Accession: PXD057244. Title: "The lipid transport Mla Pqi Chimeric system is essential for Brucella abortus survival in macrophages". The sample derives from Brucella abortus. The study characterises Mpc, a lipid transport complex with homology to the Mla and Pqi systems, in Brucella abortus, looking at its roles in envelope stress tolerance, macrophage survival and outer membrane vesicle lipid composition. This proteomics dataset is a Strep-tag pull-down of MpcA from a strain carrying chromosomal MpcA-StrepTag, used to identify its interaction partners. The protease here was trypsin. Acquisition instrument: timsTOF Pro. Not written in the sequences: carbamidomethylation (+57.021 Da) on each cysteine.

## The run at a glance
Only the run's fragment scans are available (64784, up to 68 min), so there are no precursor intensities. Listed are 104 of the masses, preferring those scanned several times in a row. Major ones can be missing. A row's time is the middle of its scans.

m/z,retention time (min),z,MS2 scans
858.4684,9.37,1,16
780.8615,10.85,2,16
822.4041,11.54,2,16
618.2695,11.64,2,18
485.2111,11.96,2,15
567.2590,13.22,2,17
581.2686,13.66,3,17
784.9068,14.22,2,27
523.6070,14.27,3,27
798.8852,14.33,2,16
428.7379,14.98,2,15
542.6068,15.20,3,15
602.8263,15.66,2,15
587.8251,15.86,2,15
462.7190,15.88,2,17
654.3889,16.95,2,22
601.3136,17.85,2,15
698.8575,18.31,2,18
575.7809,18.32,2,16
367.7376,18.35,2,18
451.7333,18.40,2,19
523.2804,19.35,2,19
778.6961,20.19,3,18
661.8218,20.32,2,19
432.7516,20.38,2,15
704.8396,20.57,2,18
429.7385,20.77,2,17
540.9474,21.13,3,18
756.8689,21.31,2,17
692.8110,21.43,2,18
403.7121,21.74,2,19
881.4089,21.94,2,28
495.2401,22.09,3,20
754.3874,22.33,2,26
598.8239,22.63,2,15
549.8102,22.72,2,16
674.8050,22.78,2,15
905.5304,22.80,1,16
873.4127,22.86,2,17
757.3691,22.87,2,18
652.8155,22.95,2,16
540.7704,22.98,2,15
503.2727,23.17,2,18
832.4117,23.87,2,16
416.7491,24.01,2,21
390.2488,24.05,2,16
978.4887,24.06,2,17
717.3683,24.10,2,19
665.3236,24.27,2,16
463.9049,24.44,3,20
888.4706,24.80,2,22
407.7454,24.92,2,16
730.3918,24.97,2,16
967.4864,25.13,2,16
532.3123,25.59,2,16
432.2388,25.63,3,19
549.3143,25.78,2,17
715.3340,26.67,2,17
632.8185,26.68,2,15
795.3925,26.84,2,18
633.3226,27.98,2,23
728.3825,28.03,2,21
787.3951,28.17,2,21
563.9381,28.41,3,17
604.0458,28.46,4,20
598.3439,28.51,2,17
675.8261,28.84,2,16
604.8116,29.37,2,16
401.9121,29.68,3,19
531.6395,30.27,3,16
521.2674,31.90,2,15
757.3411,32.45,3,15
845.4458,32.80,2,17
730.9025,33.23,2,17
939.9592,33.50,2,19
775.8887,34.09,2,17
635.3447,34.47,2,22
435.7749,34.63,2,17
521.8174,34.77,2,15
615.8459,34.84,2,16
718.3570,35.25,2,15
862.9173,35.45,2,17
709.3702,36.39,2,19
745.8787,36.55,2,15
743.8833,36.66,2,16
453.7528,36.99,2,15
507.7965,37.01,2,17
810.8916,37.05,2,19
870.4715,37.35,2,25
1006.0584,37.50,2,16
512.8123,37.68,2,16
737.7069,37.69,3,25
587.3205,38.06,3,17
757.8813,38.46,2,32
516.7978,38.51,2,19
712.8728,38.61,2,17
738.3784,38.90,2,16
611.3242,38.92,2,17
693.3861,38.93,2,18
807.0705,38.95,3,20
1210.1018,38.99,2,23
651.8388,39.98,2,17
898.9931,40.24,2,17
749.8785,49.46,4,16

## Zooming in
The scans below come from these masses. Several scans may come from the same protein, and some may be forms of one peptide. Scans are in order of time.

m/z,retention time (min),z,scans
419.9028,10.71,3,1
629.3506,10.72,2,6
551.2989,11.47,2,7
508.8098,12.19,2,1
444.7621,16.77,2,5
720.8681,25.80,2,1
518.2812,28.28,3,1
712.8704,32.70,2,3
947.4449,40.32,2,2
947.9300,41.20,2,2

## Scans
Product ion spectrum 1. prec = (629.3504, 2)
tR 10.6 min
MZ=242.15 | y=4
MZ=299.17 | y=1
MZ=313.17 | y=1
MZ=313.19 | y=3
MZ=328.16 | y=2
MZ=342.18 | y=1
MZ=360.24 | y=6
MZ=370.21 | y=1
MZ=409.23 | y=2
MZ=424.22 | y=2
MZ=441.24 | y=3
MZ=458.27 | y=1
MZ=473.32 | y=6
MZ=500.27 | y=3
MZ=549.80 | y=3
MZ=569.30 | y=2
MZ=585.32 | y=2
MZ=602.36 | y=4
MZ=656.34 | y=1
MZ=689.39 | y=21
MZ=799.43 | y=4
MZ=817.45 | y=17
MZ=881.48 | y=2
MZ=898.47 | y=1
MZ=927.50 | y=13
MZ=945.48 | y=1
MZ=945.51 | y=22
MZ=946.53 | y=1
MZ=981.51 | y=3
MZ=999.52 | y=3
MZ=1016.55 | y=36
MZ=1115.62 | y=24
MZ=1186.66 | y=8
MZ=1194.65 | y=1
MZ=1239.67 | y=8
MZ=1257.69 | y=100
Putative peptide: AAVAQQSEIGKR [99%]
Fragment assignments: b3 (242.15); int(VAQ) (299.17); b4 (313.19); int(AQQ) (328.16); y3 (360.24); int(AVAQ) (370.21); y7++ (409.23); b5-NH3 (424.22); b5 (441.24); y4 (473.32); y9-NH3++ (500.27); y10-NH3++ (549.80); b6 (569.30); y11-NH3++ (585.32); y5 (602.36); b7 (656.34); y6 (689.39); y7 (817.45); b9 (898.47); y8-H2O (927.50); y8 (945.51); y9-NH3 (999.52); y9 (1016.55); y10 (1115.62); y11 (1186.66); prec (1257.69)

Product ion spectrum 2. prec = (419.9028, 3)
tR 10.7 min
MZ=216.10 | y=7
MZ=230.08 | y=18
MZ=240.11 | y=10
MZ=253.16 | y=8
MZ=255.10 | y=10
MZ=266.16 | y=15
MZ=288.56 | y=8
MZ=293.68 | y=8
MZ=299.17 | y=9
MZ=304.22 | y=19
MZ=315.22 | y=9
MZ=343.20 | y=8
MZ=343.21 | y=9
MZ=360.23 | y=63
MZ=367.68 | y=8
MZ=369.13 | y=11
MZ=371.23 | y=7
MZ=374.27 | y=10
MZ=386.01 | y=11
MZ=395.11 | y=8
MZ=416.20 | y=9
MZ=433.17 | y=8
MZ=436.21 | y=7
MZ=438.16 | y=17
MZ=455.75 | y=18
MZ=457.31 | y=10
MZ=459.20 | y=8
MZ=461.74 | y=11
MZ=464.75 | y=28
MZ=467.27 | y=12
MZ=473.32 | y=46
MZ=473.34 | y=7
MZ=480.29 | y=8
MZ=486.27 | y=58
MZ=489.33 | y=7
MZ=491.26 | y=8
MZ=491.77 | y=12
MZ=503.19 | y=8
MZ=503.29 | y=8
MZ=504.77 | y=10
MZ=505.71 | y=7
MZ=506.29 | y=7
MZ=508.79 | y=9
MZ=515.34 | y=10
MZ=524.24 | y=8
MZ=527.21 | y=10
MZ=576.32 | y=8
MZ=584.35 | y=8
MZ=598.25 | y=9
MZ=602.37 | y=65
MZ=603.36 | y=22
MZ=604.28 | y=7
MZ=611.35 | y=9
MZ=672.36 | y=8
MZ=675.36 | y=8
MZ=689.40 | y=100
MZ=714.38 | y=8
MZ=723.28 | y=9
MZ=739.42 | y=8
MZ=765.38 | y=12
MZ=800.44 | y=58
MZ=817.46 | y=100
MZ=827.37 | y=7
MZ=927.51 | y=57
The same neutral mass as scan 1, at another charge and at about the same time. Recurring here: that scan's y3, y4, y5, y6 and y7.
Putative peptide: AAVAQQSEIGKR [99%]
Fragment assignments: int(QS) (216.10); int(VAQ) (299.17); y3-NH3 (343.21); y3 (360.23); y8-NH3++ (464.75); y4 (473.32); y9++ (508.79); y5-H2O (584.35); y5 (602.37); y6-NH3 (672.36); y6 (689.40); y7-NH3 (800.44); y7 (817.46); y8-H2O (927.51)

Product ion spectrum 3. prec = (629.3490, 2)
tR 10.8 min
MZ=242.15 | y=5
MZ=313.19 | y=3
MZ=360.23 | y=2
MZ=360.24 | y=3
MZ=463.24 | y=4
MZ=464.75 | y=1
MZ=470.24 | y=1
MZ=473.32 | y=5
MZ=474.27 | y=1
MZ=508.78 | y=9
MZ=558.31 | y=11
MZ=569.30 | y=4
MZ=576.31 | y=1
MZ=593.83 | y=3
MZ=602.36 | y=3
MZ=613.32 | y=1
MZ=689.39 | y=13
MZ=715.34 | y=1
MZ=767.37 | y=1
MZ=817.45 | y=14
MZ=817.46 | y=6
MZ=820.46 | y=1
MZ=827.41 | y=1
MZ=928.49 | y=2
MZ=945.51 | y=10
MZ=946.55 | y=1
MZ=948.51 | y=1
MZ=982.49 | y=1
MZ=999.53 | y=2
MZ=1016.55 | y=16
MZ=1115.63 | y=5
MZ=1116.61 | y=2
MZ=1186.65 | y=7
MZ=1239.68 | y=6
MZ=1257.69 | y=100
The same precursor as scan 1 and at about the same time. The peaks in common include scan 1's y4, y5, y6, y7, y8, y9, y10 and y11.
Putative peptide: AAVAQQSEIGKR [99%]
Fragment assignments: b3 (242.15); b4 (313.19); y3 (360.24); y8-NH3++ (464.75); y4 (473.32); y9++ (508.78); y10++ (558.31); b6 (569.30); y11++ (593.83); y5 (602.36); y6 (689.39); b8-H2O (767.37); y7 (817.45); y8-NH3 (928.49); y8 (945.51); y9-NH3 (999.53); y9 (1016.55); y10 (1115.63); y11 (1186.65); prec (1257.69)

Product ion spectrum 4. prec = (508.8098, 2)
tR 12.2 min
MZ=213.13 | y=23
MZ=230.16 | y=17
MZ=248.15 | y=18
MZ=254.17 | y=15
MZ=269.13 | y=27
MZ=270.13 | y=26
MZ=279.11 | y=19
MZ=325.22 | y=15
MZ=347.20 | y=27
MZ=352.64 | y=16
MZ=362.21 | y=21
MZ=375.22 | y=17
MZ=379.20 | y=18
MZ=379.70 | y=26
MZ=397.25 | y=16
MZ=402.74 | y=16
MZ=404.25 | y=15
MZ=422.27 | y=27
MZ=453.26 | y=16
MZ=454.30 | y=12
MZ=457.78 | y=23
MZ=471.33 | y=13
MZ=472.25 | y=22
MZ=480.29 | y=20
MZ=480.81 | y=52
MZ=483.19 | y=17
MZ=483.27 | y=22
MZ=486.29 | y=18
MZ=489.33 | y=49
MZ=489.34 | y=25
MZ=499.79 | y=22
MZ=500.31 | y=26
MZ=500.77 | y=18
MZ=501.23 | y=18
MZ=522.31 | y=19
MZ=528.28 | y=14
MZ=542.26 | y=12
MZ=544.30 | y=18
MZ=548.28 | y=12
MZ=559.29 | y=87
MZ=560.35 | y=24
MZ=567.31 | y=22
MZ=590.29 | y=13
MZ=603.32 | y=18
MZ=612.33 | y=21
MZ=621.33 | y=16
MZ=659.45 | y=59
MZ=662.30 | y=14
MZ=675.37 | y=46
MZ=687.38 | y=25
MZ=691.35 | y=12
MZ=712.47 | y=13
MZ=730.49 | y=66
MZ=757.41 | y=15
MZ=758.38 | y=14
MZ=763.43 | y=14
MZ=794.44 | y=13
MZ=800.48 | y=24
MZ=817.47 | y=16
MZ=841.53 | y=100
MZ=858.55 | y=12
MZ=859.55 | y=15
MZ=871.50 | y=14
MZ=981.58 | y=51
Putative peptide: GTQAGLLTKK [99%]
Fragment assignments: y4-H2O (471.33); y9++ (480.29); y4 (489.34); b6 (528.28); y6 (659.45); y7-H2O (712.47); y7 (730.49); y8-NH3 (841.53); y8 (858.55)

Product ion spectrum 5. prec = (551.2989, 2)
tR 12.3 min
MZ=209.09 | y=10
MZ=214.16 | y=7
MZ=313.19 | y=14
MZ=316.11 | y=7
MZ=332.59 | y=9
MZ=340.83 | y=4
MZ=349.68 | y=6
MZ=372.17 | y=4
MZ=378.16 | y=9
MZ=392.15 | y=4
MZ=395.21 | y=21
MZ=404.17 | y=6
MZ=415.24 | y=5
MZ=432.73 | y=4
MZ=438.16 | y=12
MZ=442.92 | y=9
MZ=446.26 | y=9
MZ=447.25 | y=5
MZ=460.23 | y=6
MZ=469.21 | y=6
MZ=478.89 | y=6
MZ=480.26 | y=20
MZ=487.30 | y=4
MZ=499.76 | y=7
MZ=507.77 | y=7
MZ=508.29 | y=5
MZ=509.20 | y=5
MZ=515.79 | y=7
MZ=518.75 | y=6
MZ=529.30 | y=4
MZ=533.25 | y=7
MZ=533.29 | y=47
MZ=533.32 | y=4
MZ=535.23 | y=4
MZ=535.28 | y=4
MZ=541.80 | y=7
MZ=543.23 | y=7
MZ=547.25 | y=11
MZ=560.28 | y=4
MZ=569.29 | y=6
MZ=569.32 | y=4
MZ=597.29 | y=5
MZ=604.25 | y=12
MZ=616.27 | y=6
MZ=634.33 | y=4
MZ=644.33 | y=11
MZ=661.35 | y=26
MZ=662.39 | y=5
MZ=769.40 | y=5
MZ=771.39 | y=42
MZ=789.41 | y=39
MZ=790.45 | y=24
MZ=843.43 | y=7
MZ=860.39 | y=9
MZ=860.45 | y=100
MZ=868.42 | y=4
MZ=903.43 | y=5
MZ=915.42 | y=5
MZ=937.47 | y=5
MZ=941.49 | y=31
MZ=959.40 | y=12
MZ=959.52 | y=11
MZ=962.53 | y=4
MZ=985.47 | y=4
Against scan 3, the neutral mass is about 156.10 Da lighter. Shared peaks include scan 3's b4 and b6. Moved by the same mass: scan 3's y5 to 446.26 (y4 here), y6 to 533.29 (y5 here), y7 to 661.35 (y6 here), y8 to 789.41 (y7 here), y9 to 860.45 (y8 here).
Putative peptide: AAVAQQSEIGK [99%]
Fragment assignments: a3 (214.16); b4 (313.19); y7++ (395.21); y4 (446.26); y9++ (480.26); y10++ (515.79); y5 (533.29); b6 (569.29); y6-NH3 (644.33); y6 (661.35); y7-H2O (771.39); y7 (789.41); y8-NH3 (843.43); y8 (860.45); b10-H2O (937.47); y9-H2O (941.49); y9 (959.52)

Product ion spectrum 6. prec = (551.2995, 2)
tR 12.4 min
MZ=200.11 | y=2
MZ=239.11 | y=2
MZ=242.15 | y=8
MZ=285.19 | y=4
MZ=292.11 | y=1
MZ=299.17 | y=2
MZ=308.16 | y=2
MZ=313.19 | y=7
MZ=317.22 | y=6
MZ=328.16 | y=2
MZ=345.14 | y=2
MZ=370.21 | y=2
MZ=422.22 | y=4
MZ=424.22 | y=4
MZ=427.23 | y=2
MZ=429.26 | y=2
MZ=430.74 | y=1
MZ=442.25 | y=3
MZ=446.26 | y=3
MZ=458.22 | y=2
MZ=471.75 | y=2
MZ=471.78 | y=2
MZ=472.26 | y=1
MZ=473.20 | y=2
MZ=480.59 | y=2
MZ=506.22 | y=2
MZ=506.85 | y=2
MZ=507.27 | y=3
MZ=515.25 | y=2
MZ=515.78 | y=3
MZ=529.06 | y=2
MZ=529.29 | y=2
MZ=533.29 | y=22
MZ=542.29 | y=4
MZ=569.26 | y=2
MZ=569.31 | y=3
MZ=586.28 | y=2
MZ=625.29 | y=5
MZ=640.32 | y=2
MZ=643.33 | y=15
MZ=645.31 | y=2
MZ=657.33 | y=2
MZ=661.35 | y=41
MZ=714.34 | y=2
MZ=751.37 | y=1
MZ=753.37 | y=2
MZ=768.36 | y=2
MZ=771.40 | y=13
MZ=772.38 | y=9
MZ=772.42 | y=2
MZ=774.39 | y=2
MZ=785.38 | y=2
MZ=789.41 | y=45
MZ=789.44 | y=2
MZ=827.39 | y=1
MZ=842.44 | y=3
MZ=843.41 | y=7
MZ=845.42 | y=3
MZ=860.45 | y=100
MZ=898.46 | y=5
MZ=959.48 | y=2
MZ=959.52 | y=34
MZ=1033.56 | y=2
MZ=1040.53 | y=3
Same precursor as scan 5 and at about the same time. Recurring here: that scan's b4, y4, y5, y6, y7, y8, y9 and y10++.
Putative peptide: AAVAQQSEIGK [99%]
Fragment assignments: b3 (242.15); a4 (285.19); int(VAQ) (299.17); b4 (313.19); y3 (317.22); int(AQQ) (328.16); int(QSE) (345.14); int(AVAQ) (370.21); y8-NH3++ (422.22); b5-NH3 (424.22); y4 (446.26); int(QSEI) (458.22); y9-NH3++ (471.75); int(QQSE) (473.20); y10-NH3++ (507.27); y10++ (515.78); y5 (533.29); prec-H2O++ (542.29); b6 (569.31); y6-H2O (643.33); y6 (661.35); b8-NH3 (768.36); y7-H2O (771.40); y7-NH3 (772.38); b8 (785.38); y7 (789.41); y8-H2O (842.44); y8-NH3 (843.41); y8 (860.45); b9 (898.46); y9 (959.52)

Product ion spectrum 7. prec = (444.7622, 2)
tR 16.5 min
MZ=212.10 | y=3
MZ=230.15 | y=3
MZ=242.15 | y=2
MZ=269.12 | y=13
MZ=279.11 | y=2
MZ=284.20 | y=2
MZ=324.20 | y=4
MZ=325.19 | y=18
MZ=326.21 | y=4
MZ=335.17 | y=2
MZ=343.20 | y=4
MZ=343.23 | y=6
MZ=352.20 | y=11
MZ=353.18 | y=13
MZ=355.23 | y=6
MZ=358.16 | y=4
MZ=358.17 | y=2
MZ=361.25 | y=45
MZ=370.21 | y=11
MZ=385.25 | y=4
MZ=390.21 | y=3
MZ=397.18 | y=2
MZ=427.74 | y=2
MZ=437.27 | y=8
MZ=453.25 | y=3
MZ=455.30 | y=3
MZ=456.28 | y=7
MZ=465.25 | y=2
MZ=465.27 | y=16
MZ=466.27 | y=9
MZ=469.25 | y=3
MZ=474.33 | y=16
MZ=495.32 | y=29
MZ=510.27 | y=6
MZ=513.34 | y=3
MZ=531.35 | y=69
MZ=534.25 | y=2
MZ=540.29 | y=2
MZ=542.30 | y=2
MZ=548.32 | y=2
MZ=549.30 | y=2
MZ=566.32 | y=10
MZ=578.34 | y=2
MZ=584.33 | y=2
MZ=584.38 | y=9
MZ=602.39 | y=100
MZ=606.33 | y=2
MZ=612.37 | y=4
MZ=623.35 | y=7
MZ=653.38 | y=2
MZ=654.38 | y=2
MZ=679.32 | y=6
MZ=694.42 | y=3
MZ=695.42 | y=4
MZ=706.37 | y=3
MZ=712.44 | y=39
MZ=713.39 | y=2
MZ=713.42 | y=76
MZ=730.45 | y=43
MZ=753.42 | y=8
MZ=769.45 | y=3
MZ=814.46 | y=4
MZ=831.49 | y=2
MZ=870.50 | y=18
Against scan 4, this peptide measures about 128.10 Da lighter. Shifted by that mass: scan 4's y4 to 361.25 (y3 here), y6 to 531.35 (y5 here), y7 to 602.39 (y6 here), y8 to 730.45 (y7 here).
Putative peptide: GTQAGLLTK [99%]
Fragment assignments: y2-H2O (230.15); int(AGL) (242.15); b3-H2O (269.12); int(GLL) (284.20); y3-H2O (343.23); int(AGLL) (355.23); b4 (358.17); y3 (361.25); int(QAGL) (370.21); int(GLLT) (385.25); b5-H2O (397.18); y4 (474.33); b6-H2O (510.27); y5-H2O (513.34); y5 (531.35); y6-H2O (584.38); y6 (602.39); b7-H2O (623.35); y7-H2O (712.44); y7-NH3 (713.42); y7 (730.45); y8 (831.49)

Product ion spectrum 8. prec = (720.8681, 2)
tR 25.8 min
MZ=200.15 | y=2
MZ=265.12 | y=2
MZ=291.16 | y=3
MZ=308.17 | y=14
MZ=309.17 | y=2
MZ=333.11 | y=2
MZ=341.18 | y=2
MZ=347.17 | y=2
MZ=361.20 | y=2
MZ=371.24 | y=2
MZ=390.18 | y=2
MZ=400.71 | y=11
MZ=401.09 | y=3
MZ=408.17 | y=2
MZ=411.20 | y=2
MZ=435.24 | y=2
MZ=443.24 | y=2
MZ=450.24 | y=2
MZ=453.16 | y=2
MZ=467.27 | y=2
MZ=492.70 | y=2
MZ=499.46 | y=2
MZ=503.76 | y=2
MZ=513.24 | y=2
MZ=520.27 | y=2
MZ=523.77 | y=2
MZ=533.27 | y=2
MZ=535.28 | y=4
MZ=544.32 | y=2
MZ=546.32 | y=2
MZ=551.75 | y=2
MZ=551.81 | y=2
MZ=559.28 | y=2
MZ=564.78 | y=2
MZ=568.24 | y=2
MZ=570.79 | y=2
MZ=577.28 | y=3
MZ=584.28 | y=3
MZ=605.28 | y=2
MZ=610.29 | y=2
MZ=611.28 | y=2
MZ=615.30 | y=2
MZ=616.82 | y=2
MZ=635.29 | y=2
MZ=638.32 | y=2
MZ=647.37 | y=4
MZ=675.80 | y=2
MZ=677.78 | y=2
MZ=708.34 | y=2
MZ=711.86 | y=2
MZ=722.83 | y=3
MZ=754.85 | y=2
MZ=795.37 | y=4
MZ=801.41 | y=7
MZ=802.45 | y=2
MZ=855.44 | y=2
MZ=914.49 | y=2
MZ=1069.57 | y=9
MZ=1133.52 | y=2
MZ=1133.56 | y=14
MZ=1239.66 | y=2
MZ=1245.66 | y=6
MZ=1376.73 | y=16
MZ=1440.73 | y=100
Putative peptide: HGIPQLSTGDM(+15.99)LR [99%]
Fragment assignments: b3 (308.17); y3-CH4SO (371.24); y3 (435.24); b10++ (503.76); b5 (533.27); b11++ (577.28); y6 (708.34); prec-H2O++ (711.86); y7 (795.37); y10-CH4SO (1069.57); y10 (1133.56); prec (1440.73)

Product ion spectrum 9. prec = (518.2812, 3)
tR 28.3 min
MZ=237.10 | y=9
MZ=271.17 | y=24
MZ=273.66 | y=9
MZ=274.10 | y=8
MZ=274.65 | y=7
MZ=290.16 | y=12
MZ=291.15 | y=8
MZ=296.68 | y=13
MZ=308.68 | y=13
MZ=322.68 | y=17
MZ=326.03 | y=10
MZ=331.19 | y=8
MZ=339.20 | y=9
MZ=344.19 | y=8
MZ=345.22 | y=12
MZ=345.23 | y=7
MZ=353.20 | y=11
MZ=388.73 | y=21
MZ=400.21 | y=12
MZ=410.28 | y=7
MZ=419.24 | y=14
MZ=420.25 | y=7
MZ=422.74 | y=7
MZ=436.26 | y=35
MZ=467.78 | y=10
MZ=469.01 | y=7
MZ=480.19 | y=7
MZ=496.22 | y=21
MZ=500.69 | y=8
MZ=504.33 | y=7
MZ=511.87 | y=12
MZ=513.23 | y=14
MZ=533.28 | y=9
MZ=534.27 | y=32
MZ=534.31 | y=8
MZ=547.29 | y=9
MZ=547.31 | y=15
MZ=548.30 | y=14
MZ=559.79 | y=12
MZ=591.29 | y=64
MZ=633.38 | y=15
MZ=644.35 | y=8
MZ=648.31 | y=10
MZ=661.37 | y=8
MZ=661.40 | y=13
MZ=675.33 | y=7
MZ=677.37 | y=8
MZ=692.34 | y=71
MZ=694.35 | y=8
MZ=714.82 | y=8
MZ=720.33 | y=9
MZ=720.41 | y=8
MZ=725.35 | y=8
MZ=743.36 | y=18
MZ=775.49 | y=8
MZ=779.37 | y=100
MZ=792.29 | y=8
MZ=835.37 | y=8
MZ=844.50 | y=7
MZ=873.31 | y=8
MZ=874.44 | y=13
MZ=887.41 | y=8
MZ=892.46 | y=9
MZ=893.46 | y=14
Putative peptide: KHGIPQLSTGDMLR [99%]
Fragment assignments: y2-NH3 (271.17); int(TGD) (274.10); b6-NH3++ (322.68); b6++ (331.19); int(IPQ) (339.20); y3 (419.24); b8-NH3++ (422.74); b4 (436.26); y4 (534.27); y5 (591.29); a6 (633.38); b6-NH3 (644.35); b6 (661.37); y6 (692.34); y7 (779.37); y8-H2O (874.44); y8 (892.46)

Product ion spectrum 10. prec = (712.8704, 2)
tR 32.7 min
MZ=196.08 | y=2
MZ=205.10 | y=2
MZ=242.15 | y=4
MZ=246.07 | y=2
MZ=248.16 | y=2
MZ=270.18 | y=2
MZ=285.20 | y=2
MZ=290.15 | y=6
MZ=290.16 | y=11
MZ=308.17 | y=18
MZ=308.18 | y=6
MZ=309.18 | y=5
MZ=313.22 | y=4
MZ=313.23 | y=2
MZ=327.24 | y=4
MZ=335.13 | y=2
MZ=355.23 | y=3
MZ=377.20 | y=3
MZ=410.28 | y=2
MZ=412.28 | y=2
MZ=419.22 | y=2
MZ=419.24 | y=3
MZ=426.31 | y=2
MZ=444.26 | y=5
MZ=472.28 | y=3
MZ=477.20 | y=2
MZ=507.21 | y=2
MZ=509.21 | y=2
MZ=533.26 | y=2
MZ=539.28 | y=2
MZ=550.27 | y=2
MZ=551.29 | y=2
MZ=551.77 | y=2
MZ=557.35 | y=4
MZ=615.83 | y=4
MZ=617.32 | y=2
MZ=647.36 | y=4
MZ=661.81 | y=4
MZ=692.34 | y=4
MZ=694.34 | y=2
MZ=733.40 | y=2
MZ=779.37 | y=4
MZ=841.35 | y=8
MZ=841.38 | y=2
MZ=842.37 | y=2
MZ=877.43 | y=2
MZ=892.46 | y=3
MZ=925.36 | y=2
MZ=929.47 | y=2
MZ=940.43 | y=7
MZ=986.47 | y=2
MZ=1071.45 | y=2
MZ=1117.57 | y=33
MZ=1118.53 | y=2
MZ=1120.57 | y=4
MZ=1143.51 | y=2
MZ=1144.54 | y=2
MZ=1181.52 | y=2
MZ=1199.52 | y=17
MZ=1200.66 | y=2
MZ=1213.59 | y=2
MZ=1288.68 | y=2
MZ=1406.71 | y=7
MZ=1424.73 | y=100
Against scan 8, the neutral mass is about 16.00 Da lighter. Recurring here: scan 8's b3. Shifted by that mass: that scan's y3 to 419.24, y6 to 692.34, y7 to 779.37, y10 to 1117.57.
Putative peptide: HGIPQLSTGDMLR [99%]
Fragment assignments: b3-H2O (290.16); b3 (308.17); y3 (419.24); y11++ (615.83); y6 (692.34); b7 (733.40); y7 (779.37); y8 (892.46); y10 (1117.57); prec (1424.73)

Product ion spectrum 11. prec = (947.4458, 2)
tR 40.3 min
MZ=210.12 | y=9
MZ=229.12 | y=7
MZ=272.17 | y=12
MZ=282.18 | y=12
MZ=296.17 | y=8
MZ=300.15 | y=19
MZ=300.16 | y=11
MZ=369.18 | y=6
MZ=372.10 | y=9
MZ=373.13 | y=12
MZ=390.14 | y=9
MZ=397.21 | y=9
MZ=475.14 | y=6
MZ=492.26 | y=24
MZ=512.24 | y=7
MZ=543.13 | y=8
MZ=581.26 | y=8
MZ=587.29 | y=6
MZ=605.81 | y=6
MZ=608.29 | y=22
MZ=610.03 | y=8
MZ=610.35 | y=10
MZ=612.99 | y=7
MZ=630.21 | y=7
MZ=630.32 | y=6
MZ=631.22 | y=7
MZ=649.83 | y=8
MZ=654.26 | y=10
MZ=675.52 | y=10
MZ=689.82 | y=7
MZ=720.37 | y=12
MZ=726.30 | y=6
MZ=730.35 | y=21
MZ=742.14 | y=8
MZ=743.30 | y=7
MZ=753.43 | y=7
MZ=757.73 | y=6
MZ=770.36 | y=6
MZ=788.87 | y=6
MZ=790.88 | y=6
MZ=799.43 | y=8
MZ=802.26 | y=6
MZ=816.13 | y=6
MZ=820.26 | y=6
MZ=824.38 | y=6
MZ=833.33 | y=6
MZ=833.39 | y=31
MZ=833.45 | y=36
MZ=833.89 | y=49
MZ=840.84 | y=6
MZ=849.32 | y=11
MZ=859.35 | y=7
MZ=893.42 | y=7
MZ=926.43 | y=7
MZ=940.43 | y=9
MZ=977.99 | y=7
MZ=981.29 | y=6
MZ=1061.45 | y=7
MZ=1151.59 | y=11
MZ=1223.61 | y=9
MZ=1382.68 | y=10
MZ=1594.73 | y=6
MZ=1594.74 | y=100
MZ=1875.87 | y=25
Putative peptide: IDAPDCANGFILDGYPR [99%]
Fragment assignments: b2 (229.12); y2 (272.17); b3 (300.15); b4 (397.21); y4 (492.26); b5 (512.24); b6-H2O (654.26); y6 (720.37); b7 (743.30); y14-H2O++ (788.87); y15-H2O++ (824.38); y15++ (833.39); y7 (833.45); y15++ iso1 (833.89); b10 (1061.45); y10 (1151.59); y14 (1594.73)

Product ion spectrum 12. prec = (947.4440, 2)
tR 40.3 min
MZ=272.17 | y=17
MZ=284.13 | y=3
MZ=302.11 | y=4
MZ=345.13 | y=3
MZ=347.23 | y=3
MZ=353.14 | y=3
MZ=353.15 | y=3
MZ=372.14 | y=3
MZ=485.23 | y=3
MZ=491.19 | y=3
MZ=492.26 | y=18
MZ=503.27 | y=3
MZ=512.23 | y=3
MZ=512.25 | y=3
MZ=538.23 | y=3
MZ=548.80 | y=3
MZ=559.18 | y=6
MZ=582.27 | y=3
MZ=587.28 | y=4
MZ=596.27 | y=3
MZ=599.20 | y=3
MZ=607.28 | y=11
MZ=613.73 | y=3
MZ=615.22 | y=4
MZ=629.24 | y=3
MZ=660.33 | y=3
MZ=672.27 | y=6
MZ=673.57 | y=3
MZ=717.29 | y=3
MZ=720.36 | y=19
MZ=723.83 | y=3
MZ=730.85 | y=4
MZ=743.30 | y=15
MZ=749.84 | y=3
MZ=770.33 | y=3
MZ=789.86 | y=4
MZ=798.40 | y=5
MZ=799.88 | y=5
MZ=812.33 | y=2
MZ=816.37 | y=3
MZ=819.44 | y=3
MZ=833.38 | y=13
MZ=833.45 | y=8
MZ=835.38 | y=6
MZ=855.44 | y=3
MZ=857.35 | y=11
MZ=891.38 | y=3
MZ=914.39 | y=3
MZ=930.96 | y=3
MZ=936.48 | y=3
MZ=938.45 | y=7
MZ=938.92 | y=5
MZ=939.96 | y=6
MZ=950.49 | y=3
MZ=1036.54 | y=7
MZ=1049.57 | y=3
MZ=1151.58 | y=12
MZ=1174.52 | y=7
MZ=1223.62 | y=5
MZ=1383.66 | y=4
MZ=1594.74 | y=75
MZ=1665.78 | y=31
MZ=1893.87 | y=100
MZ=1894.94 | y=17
Same precursor as scan 11 and at about the same time. Shared peaks include scan 11's b7, y2, y4, y6, y7, y10, y14 and y15++.
Putative peptide: IDAPDCANGFILDGYPR [99%]
Fragment assignments: y2 (272.17); int(DAP) (284.13); y4 (492.26); b5 (512.23); y5 (607.28); int(PDCANG) (615.22); b6 (672.27); y6 (720.36); b7 (743.30); y15++ (833.38); y7 (833.45); b8 (857.35); prec-H2O++ (938.45); prec-NH3++ (938.92); y10 (1151.58); b11 (1174.52); y14 (1594.74); y15 (1665.78); prec (1893.87)

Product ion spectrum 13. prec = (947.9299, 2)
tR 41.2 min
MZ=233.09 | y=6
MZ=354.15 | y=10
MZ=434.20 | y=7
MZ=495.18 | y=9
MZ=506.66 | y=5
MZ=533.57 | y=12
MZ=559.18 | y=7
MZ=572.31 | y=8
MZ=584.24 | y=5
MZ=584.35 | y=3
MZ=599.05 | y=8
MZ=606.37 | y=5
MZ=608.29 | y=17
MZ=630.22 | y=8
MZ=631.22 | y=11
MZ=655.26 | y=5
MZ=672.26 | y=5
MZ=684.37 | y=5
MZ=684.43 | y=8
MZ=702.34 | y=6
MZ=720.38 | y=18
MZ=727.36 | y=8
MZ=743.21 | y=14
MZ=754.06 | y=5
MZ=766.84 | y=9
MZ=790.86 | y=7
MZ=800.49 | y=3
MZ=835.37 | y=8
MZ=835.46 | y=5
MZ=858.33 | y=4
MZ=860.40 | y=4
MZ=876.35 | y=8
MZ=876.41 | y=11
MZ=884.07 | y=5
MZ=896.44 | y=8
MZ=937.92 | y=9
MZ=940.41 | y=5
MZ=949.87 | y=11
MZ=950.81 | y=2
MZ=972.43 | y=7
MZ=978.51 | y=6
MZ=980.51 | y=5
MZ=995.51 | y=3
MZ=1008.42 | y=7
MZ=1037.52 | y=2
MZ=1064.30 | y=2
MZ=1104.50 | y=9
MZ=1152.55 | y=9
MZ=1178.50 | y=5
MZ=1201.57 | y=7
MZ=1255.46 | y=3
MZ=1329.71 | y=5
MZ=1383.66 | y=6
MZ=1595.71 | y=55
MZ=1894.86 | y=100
Against scan 11, this peptide measures about 0.97 Da heavier. Shared peaks include scan 11's y6. Shifted by that mass: that scan's y10 to 1152.55, y14 to 1595.71.
Putative peptide: IDAPDCAN(+0.98)GFILDGYPR [55%]
Fragment assignments: b6 (672.26); y6 (720.38); b8 (858.33); y8 (980.51); y9 (1037.52); y10 (1152.55); y12 (1383.66); y14 (1595.71); prec (1894.86)

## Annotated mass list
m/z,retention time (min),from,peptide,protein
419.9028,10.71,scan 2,AAVAQQSEIGKR,adk
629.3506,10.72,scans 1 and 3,AAVAQQSEIGKR,adk
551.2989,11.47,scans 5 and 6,AAVAQQSEIGK,adk
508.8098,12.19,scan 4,GTQAGLLTKK,adk
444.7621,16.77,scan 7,GTQAGLLTK,adk
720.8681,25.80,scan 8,HGIPQLSTGDM(+15.99)LR,adk
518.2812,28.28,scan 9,KHGIPQLSTGDMLR,adk
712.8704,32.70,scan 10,HGIPQLSTGDMLR,adk
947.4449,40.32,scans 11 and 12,IDAPDCANGFILDGYPR,adk
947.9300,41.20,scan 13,IDAPDCAN(+0.98)GFILDGYPR (uncertain),"adk, if the peptide is right"

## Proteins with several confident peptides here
- Scans 1, 2, 3, 4, 5, 6, 7, 8, 9, 10, 11 and 12: 7 peptides of Adenylate kinase (adk, Q57CS9). These scans cover residues 14-48 and 72-88 of its 194 residues. Scan 13 may belong here too.